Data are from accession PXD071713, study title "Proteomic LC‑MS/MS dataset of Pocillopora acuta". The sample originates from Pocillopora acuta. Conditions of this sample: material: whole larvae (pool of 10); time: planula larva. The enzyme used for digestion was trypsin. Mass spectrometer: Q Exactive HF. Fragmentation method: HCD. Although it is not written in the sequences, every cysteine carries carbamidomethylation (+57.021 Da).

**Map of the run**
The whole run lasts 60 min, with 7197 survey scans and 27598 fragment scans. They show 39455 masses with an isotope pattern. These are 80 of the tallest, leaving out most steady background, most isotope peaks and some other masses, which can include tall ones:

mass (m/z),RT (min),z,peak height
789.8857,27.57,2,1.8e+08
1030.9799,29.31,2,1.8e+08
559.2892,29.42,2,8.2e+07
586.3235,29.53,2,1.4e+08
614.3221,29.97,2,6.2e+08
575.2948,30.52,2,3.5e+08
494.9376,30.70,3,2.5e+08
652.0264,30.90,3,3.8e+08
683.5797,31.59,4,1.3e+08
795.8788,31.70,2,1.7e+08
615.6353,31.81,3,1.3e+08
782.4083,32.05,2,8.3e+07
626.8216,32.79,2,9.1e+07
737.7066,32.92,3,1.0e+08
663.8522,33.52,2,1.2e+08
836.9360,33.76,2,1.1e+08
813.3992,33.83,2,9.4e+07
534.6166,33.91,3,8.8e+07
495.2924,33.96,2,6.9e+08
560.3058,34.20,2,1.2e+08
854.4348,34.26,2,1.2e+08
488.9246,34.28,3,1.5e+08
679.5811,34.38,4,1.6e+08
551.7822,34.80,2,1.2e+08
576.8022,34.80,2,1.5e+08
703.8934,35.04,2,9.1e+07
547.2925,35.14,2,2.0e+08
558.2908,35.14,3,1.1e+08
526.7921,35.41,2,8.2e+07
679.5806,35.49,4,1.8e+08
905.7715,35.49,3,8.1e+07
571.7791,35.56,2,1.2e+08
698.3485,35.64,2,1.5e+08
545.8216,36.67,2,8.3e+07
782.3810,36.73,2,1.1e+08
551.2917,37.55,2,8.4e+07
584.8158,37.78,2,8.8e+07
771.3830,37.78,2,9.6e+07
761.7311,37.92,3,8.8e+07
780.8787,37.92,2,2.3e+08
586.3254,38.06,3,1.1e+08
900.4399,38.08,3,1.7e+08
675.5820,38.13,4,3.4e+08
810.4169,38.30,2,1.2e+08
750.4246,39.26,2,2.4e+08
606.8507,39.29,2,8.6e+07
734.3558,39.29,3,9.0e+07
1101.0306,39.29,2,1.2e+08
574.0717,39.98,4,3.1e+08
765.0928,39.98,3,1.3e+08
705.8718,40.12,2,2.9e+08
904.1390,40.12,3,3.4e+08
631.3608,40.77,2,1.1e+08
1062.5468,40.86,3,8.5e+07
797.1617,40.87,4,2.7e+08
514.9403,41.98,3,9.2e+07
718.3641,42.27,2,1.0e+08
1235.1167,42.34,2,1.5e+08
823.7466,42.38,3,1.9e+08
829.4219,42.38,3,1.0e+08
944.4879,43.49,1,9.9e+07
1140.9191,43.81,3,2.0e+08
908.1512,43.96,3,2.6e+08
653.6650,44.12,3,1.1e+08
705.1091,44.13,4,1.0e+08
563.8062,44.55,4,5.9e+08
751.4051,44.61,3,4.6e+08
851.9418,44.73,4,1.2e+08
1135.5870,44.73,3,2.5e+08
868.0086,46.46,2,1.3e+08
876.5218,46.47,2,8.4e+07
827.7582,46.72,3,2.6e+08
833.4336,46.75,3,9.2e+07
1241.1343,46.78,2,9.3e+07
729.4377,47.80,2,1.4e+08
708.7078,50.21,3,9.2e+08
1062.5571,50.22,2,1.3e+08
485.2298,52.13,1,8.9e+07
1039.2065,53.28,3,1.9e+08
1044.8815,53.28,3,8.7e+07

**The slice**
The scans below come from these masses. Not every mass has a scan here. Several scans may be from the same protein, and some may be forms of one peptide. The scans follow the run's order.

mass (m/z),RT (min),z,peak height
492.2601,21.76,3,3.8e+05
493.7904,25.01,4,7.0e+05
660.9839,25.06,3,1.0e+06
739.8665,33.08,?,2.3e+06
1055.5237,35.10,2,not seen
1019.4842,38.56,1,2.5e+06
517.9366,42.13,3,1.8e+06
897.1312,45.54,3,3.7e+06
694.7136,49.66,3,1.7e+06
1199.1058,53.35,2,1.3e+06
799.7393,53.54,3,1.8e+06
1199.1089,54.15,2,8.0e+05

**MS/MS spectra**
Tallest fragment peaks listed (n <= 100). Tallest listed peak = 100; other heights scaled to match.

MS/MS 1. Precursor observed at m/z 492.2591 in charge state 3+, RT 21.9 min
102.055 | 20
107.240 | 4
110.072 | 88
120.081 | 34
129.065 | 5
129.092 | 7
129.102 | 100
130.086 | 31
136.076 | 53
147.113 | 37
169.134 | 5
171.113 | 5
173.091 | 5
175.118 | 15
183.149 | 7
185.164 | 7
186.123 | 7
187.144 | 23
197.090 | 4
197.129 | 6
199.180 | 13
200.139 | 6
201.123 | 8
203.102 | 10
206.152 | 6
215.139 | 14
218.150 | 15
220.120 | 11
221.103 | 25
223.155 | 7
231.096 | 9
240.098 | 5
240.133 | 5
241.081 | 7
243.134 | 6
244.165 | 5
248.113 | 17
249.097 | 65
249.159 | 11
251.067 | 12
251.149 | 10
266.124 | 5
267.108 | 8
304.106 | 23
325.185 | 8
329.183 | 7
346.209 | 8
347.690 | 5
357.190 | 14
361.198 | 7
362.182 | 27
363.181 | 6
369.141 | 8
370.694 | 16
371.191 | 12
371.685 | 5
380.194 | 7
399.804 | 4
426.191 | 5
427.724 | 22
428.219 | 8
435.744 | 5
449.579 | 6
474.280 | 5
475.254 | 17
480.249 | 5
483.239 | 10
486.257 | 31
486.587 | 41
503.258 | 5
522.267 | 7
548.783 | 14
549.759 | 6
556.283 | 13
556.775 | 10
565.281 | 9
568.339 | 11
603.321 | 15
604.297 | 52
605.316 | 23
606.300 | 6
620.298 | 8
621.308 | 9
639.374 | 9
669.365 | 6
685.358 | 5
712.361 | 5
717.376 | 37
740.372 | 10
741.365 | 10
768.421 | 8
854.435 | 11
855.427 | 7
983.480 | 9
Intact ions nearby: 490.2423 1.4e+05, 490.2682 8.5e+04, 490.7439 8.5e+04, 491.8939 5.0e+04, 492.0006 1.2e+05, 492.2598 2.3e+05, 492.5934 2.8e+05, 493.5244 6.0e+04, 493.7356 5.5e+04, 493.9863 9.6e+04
Ranked matches:
#1 QHLLEHLEEQAK (confidence 0.99)
Fragment ions: imm. E 102.055, imm. H 110.072, y1-18 129.102, y1-17 130.086, y1 147.113, y2-18 200.139, y2-17 201.123, int LE-28 215.139, y2 218.150, int HL-28 223.155, int LE 243.134, b2-18 248.113, b2-17 249.097, int HL 251.149, b2 266.124, int EH 267.108, y3-17 329.183, y3 346.209, b3-18 361.198, b3-17 362.182, b6-18^2 370.694, b6-17^2 371.191, int LEH 380.194, y7^2 427.724, b4-18 474.280, y4 475.254, y8-18^2 483.239, precursor-18^3 486.257, precursor-17^3 486.587, y9^2 548.783, b9-18^2 556.283, b9-17^2 556.775, b9^2 565.281, b5-18 603.321, y5 604.297, y10^2 605.316, b10-18^2 620.298, y6 717.376, b6-18 740.372, b6-17 741.365, y7 854.435, y8 983.480

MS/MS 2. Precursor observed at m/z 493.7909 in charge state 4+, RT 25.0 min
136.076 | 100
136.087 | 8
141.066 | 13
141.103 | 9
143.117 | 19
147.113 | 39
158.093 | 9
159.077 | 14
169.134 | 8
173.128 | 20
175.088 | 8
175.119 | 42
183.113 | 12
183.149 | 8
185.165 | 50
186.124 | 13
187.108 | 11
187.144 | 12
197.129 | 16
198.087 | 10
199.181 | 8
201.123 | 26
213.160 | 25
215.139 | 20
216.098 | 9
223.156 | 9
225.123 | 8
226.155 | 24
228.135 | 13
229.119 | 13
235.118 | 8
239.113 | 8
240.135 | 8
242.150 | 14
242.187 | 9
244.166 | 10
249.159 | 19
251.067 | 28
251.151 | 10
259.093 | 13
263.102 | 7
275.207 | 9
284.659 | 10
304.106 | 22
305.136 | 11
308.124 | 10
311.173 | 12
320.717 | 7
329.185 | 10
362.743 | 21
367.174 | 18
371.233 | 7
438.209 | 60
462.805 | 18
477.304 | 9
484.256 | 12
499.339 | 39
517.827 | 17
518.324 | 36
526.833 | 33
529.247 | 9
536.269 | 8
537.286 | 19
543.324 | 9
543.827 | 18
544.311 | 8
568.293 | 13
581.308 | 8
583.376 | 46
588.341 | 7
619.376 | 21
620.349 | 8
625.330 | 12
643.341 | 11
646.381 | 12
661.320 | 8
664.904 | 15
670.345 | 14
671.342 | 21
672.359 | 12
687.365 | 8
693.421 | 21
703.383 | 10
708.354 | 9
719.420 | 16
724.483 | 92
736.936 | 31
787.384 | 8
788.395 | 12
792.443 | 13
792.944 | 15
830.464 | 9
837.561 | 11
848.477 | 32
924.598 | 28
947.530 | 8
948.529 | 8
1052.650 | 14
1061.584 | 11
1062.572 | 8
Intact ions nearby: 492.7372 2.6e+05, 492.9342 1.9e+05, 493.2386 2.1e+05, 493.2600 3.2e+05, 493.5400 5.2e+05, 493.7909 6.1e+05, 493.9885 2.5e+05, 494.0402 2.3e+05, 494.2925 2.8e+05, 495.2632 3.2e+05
Ranked matches:
#1 IVGTQSGYIQSLPKPVKR selected as M+1 (confidence 0.99)
Fragment ions: imm. Y 136.076, int GT-18 141.066, y1-17 158.093, int GT 159.077, int PV-28 169.134, int SL-28 173.128, y1 175.119, int SL-18 183.113, a2 185.165, int PV 197.129, int QS-18 198.087, int SL 201.123, b2 213.160, int QS 216.098, int PK 226.155, int IQ 242.150, a3 242.187, int SGY 308.124, int IQS-18 311.173, int IQS 329.185, y6^2 362.743, b4 371.233, y8^2 462.805, y4 499.339, y9-18^2 517.827, y9-17^2 518.324, y9^2 526.833, y10^2 583.376, b7-18 625.330, b7 643.341, y11^2 664.904, y12^2 693.421, y6 724.483, y13^2 736.936, b8-18 788.395, y14-17^2 792.443, y14-17^2 13C 792.944, y7 837.561, y8 924.598, y9 1052.650

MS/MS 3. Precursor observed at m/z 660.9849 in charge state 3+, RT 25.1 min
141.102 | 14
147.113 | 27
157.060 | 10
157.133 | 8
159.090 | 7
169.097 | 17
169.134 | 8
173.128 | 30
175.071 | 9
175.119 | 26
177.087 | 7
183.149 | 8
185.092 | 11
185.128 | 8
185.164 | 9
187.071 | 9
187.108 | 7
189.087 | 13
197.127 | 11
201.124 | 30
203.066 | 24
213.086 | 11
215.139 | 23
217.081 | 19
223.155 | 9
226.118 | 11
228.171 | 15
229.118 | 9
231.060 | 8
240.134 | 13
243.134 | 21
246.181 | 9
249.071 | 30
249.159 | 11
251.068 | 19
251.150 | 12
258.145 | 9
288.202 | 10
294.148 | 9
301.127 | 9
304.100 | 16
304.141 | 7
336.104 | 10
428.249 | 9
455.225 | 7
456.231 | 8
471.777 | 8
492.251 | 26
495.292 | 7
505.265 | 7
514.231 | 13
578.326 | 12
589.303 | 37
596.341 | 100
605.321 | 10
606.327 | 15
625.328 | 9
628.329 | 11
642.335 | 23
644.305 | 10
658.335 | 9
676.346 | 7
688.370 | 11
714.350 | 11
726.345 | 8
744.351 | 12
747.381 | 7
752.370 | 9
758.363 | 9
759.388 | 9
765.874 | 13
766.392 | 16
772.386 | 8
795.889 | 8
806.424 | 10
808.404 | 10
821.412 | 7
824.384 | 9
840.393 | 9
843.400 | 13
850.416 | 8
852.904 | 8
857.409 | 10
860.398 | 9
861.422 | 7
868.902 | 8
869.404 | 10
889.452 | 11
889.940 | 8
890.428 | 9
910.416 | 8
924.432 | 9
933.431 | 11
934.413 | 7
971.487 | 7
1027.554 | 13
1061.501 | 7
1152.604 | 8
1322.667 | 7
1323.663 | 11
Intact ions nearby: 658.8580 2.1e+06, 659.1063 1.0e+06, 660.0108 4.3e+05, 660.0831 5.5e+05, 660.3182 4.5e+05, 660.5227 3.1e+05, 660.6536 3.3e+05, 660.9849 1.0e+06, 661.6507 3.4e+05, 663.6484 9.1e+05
Ranked matches:
#1 IEDEEKLETSELSDDVK selected as M+2 (confidence 0.80)
#2 something else (confidence 0.20)
Fragment ions: y1 147.113, a2 215.139, y2-18 228.171, b2 243.134, y2 246.181, y6-18 658.335, y6 676.346, b6-18 726.345, b6 744.351, b13^2 752.370, b7-17 840.393, b7 857.409, y15-17^2 860.398, y15^2 868.902, y15^2 13C 869.404, y16-18^2 924.432, y16^2 933.431

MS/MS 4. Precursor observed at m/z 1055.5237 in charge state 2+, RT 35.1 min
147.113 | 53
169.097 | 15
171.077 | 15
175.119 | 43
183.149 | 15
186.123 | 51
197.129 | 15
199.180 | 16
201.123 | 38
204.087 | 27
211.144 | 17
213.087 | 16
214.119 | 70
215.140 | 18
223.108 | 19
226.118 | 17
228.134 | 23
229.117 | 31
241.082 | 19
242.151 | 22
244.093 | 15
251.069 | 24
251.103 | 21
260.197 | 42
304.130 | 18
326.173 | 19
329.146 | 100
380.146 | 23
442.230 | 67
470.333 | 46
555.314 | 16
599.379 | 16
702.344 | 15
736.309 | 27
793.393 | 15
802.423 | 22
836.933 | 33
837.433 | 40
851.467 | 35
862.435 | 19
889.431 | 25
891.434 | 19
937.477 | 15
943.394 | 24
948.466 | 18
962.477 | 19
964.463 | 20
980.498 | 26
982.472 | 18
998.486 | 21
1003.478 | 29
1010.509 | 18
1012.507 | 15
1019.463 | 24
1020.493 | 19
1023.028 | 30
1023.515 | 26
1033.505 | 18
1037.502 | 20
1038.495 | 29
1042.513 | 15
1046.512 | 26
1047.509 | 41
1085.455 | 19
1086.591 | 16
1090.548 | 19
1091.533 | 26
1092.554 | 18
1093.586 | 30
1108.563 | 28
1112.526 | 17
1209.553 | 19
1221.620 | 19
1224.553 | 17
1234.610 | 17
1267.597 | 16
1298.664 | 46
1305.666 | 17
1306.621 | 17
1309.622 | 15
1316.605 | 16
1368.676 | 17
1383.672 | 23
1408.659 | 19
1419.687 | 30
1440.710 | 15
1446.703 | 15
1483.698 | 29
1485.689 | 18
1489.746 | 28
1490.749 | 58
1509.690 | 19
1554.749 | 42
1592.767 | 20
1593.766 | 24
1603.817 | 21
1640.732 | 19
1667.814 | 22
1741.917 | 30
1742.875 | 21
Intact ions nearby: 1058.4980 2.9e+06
Ranked matches:
#1 NVDLLADM(ox)IQEHDEPILK selected as M+1 (confidence 0.99)
Fragment ions: y1 147.113, a2 186.123, b2 214.119, y2 260.197, b3 329.146, b4 442.230, y4 470.333, b5 555.314, y5 599.379, y7 851.467, y16^2 948.466, y8 980.498, precursor-64^2 1023.028, precursor-17^2 1046.512, y9-18 1090.548, y9-17 1091.533, y9 1108.563, b10-17 1112.526, y11 1368.676, y12 1483.698, y13-64 1490.749, y13 1554.749, y14 1667.814

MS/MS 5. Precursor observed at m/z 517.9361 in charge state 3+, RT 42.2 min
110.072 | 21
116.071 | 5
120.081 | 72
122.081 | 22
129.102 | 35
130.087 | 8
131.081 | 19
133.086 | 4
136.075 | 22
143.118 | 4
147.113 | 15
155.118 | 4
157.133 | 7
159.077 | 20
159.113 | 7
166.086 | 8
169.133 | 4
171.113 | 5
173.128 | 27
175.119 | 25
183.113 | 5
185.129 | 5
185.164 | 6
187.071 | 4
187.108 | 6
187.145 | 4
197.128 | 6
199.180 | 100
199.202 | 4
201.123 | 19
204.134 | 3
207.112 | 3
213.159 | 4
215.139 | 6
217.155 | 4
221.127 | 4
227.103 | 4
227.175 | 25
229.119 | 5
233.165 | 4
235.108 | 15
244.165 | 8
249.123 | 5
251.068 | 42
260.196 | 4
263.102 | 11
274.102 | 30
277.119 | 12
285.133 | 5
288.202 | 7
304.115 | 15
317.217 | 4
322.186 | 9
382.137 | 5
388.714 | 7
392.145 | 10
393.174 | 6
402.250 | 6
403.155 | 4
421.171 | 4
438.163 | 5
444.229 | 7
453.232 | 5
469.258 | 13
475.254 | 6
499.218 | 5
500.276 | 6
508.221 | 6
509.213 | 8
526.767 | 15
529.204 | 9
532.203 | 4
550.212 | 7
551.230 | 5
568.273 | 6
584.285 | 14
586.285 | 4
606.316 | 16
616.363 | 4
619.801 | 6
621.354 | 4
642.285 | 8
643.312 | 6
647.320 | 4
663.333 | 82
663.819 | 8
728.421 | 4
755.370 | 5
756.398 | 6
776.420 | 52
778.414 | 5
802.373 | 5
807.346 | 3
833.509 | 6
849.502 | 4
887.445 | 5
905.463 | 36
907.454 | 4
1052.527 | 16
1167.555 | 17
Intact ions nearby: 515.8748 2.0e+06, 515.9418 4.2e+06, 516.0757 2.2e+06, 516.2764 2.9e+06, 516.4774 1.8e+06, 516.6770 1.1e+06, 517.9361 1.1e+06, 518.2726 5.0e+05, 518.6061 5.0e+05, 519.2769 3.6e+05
Ranked matches:
#1 LLSADFEIGHFFR (confidence 0.99)
Fragment ions: imm. H 110.072, imm. F 120.081, int SA-28 131.081, int IG-28 143.118, int SA 159.077, int IG 171.113, int LS-28 173.128, y1 175.119, int LS-18 183.113, int AD 187.071, a2 199.180, int LS 201.123, b2 227.175, int DF-28 235.108, int FE-28 249.123, int DF 263.102, int SAD 274.102, int FE 277.119, int HF 285.133, y2 322.186, y6^2 388.714, int DFE 392.145, int SADF 421.171, y7-18^2 444.229, y7^2 453.232, y3 469.258, b5 500.276, y8^2 526.767, y9^2 584.285, y4 606.316, y10^2 619.801, y5 663.333, y6 776.420, y7-18 887.445, y7 905.463, y8 1052.527, y9 1167.555

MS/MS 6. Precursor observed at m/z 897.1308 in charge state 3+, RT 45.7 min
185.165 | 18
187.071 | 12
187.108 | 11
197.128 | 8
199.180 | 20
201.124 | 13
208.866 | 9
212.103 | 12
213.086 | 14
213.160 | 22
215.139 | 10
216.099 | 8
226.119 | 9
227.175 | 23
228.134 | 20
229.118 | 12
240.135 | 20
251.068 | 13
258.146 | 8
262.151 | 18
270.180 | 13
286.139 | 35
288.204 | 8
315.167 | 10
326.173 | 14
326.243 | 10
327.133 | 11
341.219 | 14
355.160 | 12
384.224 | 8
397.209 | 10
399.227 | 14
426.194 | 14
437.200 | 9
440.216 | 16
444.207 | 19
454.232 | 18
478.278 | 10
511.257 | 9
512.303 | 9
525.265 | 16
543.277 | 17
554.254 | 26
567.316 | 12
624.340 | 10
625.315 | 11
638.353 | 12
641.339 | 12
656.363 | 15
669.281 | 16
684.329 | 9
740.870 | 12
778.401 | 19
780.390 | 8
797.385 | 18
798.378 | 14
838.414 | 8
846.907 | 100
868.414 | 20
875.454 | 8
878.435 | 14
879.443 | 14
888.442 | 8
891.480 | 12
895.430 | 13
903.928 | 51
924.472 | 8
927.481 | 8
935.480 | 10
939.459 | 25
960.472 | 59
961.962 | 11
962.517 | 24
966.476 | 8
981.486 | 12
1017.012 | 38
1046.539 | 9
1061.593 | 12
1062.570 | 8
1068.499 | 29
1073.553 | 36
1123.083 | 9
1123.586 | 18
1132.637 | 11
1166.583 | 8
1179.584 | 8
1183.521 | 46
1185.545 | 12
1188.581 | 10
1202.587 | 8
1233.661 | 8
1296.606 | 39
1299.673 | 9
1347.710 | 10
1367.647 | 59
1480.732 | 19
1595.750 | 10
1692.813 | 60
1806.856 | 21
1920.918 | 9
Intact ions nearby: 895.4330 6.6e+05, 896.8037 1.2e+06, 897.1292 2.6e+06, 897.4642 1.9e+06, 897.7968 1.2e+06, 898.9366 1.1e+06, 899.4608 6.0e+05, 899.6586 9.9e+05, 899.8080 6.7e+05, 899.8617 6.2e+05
Ranked matches:
#1 ASVGEVLIINPDIALDEAAKDYESR selected as M+1 (confidence 0.99)
Fragment ions: int VL-28 185.165, int GE 187.071, int SV 187.108, int LI-28 199.180, int EV-28 201.124, int NP 212.103, int PD 213.086, int VL 213.160, int LI 227.175, int IN 228.134, int EV 229.118, b3-18 240.135, b3 258.146, y2 262.151, int VGE 286.139, b4 315.167, int PDI 326.173, int VLI 326.243, int NPD 327.133, int IIN 341.219, int PDIA 397.209, int GEVL 399.227, b5-18 426.194, int INPD 440.216, b5 444.207, b6-18 525.265, b6 543.277, y4 554.254, int PDIALD 625.315, b7-18 638.353, b7 656.363, y5 669.281, y12^2 684.329, y13^2 740.870, y6 797.385, y14^2 798.378, y15^2 846.907, y7 868.414, y16-17^2 895.430, y16^2 903.928, y8 939.459, y17^2 960.472, y18^2 1017.012, y9 1068.499, y19^2 1073.553, y20^2 1123.083, y20^2 13C 1123.586, y10 1183.521, y11 1296.606, y12 1367.647, y13 1480.732, y14 1595.750, y15 1692.813, y16 1806.856

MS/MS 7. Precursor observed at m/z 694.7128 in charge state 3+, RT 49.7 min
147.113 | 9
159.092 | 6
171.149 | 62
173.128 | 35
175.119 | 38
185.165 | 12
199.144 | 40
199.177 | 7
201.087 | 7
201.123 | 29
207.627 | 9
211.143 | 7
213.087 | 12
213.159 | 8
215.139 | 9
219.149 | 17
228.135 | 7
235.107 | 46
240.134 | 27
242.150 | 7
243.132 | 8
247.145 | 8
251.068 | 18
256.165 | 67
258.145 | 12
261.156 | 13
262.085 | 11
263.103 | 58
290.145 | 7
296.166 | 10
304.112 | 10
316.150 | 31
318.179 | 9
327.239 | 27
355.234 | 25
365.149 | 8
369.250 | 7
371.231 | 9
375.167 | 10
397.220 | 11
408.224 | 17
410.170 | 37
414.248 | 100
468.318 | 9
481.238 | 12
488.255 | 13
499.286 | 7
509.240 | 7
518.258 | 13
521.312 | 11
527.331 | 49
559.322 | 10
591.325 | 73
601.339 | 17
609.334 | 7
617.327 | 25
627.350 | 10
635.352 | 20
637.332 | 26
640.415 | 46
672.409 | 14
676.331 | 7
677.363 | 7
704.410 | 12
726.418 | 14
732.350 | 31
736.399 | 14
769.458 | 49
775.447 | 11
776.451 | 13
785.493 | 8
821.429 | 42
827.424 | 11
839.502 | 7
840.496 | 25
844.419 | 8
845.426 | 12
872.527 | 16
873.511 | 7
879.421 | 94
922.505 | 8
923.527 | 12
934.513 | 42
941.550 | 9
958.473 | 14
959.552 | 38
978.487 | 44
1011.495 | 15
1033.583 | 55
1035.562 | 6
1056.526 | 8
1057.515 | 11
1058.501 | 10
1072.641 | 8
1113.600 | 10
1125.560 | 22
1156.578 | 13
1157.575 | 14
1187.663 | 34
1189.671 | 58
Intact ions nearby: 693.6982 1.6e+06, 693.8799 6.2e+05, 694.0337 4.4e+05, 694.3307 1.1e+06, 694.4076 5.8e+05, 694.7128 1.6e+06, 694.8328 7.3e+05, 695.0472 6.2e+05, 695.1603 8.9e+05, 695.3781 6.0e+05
Ranked matches:
#1 ASVLQQVLEGDTAELLPAAR selected as M+1 (confidence 0.99)
Fragment ions: y1 175.119, y4^2 207.627, b3-18 240.134, b3 258.145, b4 371.231, y4-17 397.220, y4 414.248, b5 499.286, y5 527.331, b6-18 609.334, b6 627.350, y6 640.415, b7 726.418, y7 769.458, b8 839.502, y8 840.496, y9-18 923.527, y9 941.550, y11 1113.600

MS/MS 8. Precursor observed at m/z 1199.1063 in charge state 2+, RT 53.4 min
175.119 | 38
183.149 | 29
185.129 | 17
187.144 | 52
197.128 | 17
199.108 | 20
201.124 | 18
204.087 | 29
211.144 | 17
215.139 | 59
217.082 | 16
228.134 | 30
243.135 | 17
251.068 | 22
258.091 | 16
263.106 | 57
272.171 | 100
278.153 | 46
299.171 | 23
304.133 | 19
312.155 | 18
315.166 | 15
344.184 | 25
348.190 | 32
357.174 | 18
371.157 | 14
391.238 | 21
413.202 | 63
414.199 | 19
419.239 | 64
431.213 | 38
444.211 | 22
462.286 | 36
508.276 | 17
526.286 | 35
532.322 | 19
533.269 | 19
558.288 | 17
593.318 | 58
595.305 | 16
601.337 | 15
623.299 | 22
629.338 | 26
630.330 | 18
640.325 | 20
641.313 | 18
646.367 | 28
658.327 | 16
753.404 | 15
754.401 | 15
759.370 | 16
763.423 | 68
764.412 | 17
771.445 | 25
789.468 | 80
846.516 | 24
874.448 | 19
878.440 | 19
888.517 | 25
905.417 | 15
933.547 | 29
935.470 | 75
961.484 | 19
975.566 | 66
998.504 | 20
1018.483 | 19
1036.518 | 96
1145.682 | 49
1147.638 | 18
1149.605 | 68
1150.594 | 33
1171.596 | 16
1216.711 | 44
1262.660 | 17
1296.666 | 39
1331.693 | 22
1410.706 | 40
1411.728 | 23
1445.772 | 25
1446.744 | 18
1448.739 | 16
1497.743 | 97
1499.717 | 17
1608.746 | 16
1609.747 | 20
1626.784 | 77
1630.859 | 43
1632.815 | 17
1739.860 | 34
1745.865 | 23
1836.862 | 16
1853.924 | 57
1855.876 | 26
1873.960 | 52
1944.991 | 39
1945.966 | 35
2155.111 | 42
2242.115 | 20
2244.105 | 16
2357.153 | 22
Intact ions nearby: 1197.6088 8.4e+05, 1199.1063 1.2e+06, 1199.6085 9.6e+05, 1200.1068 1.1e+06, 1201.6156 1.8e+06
Ranked matches:
#1 TLESINLESNFLTGDGIMAIMK (confidence 0.99)
Fragment ions: a2 187.144, b2-18 197.128, b2 215.139, y2 278.153, int SIN 315.166, b3 344.184, int NLE 357.174, y3 391.238, b4-18 413.202, b4 431.213, int ESIN 444.211, b5-18 526.286, y5 593.318, b6-18 640.325, b6-17 641.313, b7-18 753.404, b7-17 754.401, y7 763.423, y8 878.440, y9 935.470, y10 1036.518, y11 1149.605, y12 1296.666, y13 1410.706, y14 1497.743, y15-17 1609.747, y15 1626.784, y16 1739.860, y17-17 1836.862, y17 1853.924

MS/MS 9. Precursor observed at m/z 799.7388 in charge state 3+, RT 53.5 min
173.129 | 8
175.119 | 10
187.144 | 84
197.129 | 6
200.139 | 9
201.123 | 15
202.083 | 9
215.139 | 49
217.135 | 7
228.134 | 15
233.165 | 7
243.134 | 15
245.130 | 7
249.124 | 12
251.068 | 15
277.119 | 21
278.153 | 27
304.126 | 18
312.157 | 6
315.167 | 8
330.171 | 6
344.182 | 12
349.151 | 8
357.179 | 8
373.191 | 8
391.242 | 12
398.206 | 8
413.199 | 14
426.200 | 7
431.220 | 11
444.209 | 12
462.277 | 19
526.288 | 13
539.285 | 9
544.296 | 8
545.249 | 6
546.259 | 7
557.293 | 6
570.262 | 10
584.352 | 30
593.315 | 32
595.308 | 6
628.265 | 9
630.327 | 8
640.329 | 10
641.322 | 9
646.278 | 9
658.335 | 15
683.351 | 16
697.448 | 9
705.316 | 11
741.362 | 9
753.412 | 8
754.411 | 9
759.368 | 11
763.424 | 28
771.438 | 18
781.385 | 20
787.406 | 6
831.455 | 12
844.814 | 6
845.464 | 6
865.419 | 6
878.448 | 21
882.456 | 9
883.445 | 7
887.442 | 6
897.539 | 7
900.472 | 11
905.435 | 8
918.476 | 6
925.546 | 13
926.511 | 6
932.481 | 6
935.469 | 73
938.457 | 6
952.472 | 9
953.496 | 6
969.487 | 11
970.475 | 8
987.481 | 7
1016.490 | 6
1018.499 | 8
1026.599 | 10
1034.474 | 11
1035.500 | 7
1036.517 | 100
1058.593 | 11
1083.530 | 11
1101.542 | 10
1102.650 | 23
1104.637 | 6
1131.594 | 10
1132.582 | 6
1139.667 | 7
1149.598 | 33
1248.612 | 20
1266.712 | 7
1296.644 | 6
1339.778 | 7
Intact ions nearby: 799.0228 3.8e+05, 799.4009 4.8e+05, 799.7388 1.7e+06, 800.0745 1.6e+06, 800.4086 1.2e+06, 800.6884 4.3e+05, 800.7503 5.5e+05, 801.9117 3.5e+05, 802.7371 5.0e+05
Same neutral mass as scan 8, at another charge and at about the same time. Shared peaks include that scan's y3, y5, y7, y8, y9, y10, y11 and y12.
Ranked matches:
#1 TLESINLESNFLTGDGIMAIMK (confidence 0.99)
Fragment ions: int SI-28 173.129, a2 187.144, b2-18 197.129, int IN-28 200.139, int SI 201.123, int SN 202.083, b2 215.139, int IM-28 217.135, int IN 228.134, int LE 243.134, int IM 245.130, y2 278.153, int SIN 315.167, b3 344.182, int SNF 349.151, int NLE 357.179, int GIMA 373.191, y3 391.242, b4-18 413.199, b4 431.220, int ESIN 444.209, y4 462.277, b5-18 526.288, b5 544.296, y5 593.315, b6-18 640.329, b6-17 641.322, b6 658.335, b7-18 753.412, b7-17 754.411, y7 763.424, b7 771.438, y8 878.448, b8-18 882.456, b8-17 883.445, b8 900.472, y9 935.469, b9-18 969.487, b9-17 970.475, b9 987.481, y10-18 1018.499, y10 1036.517, b10-18 1083.530, b10 1101.542, y11-18 1131.594, y11-17 1132.582, y11 1149.598, b11 1248.612, y12 1296.644

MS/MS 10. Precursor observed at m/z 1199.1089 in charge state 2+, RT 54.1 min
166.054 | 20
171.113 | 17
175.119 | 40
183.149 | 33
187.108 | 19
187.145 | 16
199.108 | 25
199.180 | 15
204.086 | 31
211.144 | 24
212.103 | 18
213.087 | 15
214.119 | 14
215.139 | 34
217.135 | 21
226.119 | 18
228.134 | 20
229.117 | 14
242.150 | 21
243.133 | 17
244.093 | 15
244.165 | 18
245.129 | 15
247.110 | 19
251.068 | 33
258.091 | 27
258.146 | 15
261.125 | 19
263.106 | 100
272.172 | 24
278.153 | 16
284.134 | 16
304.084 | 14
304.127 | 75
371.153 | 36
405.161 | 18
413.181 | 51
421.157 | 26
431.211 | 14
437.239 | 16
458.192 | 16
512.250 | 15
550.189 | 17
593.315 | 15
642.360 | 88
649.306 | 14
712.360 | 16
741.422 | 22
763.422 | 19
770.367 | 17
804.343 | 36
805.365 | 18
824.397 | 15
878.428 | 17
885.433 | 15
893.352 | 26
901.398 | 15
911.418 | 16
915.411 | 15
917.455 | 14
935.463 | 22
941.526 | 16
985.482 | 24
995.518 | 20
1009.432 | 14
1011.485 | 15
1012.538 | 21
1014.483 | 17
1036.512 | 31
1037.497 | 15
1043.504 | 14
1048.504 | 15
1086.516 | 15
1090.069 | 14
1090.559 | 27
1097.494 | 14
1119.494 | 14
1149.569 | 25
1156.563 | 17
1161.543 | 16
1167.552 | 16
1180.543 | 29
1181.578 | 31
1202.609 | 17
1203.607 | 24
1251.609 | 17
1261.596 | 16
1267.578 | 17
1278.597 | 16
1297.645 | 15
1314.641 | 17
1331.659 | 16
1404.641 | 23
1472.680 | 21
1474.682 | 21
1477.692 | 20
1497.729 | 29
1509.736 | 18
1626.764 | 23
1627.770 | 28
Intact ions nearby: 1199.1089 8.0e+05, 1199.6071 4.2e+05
The same precursor as scan 8. Shared peaks include that scan's b4, y2, y5, y7, y9, y10, y14 and y15.
Ranked matches:
#1 TLESINLESNFLTGDGIMAIMK (confidence 0.90)
Fragment ions: a2 187.145, b2 215.139, y2-17 261.125, y2 278.153, b4 431.211, y5 593.315, y7 763.422, y9-18 917.455, y9 935.463, y10 1036.512, y14 1497.729, y15 1626.764, y15 13C 1627.770

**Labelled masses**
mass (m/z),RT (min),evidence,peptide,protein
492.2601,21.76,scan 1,QHLLEHLEEQAK,Tropomodulin (A0A3M6U697)
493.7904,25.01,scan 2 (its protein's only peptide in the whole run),IVGTQSGYIQSLPKPVKR selected as M+1,Nucleosome assembly protein 1-like 1 (A0A3M6V1A6) (rests on one peptide)
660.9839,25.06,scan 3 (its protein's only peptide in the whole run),IEDEEKLETSELSDDVK selected as M+2 (uncertain),"Nucleosome assembly protein 1-like 1 (A0A3M6V1A6), if the peptide is right (rests on one peptide)"
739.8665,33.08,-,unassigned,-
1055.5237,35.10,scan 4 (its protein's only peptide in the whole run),NVDLLADM(ox)IQEHDEPILK selected as M+1,Nucleosome assembly protein 1-like 1 (A0A3M6V1A6) (rests on one peptide)
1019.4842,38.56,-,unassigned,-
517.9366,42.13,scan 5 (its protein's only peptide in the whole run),LLSADFEIGHFFR,Nucleosome assembly protein 1-like 1 (A0A3M6V1A6) (rests on one peptide)
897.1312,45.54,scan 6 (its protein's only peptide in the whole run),ASVGEVLIINPDIALDEAAKDYESR selected as M+1,6-phosphogluconolactonase (A0A3M6TDA2) (rests on one peptide)
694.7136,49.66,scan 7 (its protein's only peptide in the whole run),ASVLQQVLEGDTAELLPAAR selected as M+1,6-phosphogluconolactonase (A0A3M6TDA2) (rests on one peptide)
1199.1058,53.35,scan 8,TLESINLESNFLTGDGIMAIMK,Tropomodulin (A0A3M6U697)
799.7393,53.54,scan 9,TLESINLESNFLTGDGIMAIMK,Tropomodulin (A0A3M6U697)
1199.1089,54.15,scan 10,TLESINLESNFLTGDGIMAIMK,Tropomodulin (A0A3M6U697)

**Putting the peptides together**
- Scans 1, 8, 9 and 10: 2 peptides of Tropomodulin (pdam_00003907, A0A3M6U697, Pocillopora damicornis). These scans cover residues 67-78 and 275-296 of its 398 residues.
- Scans 2, 4 and 5: 3 peptides of Nucleosome assembly protein 1-like 1 (pdam_00012078, A0A3M6V1A6, Pocillopora damicornis). These scans cover residues 50-67, 186-203 and 343-355 of its 415 residues. Scan 3 may belong here too.
- Scans 6 and 7: 2 peptides of 6-phosphogluconolactonase (pdam_00017866, A0A3M6TDA2, Pocillopora damicornis). These scans cover residues 92-116 and 196-215 of its 238 residues.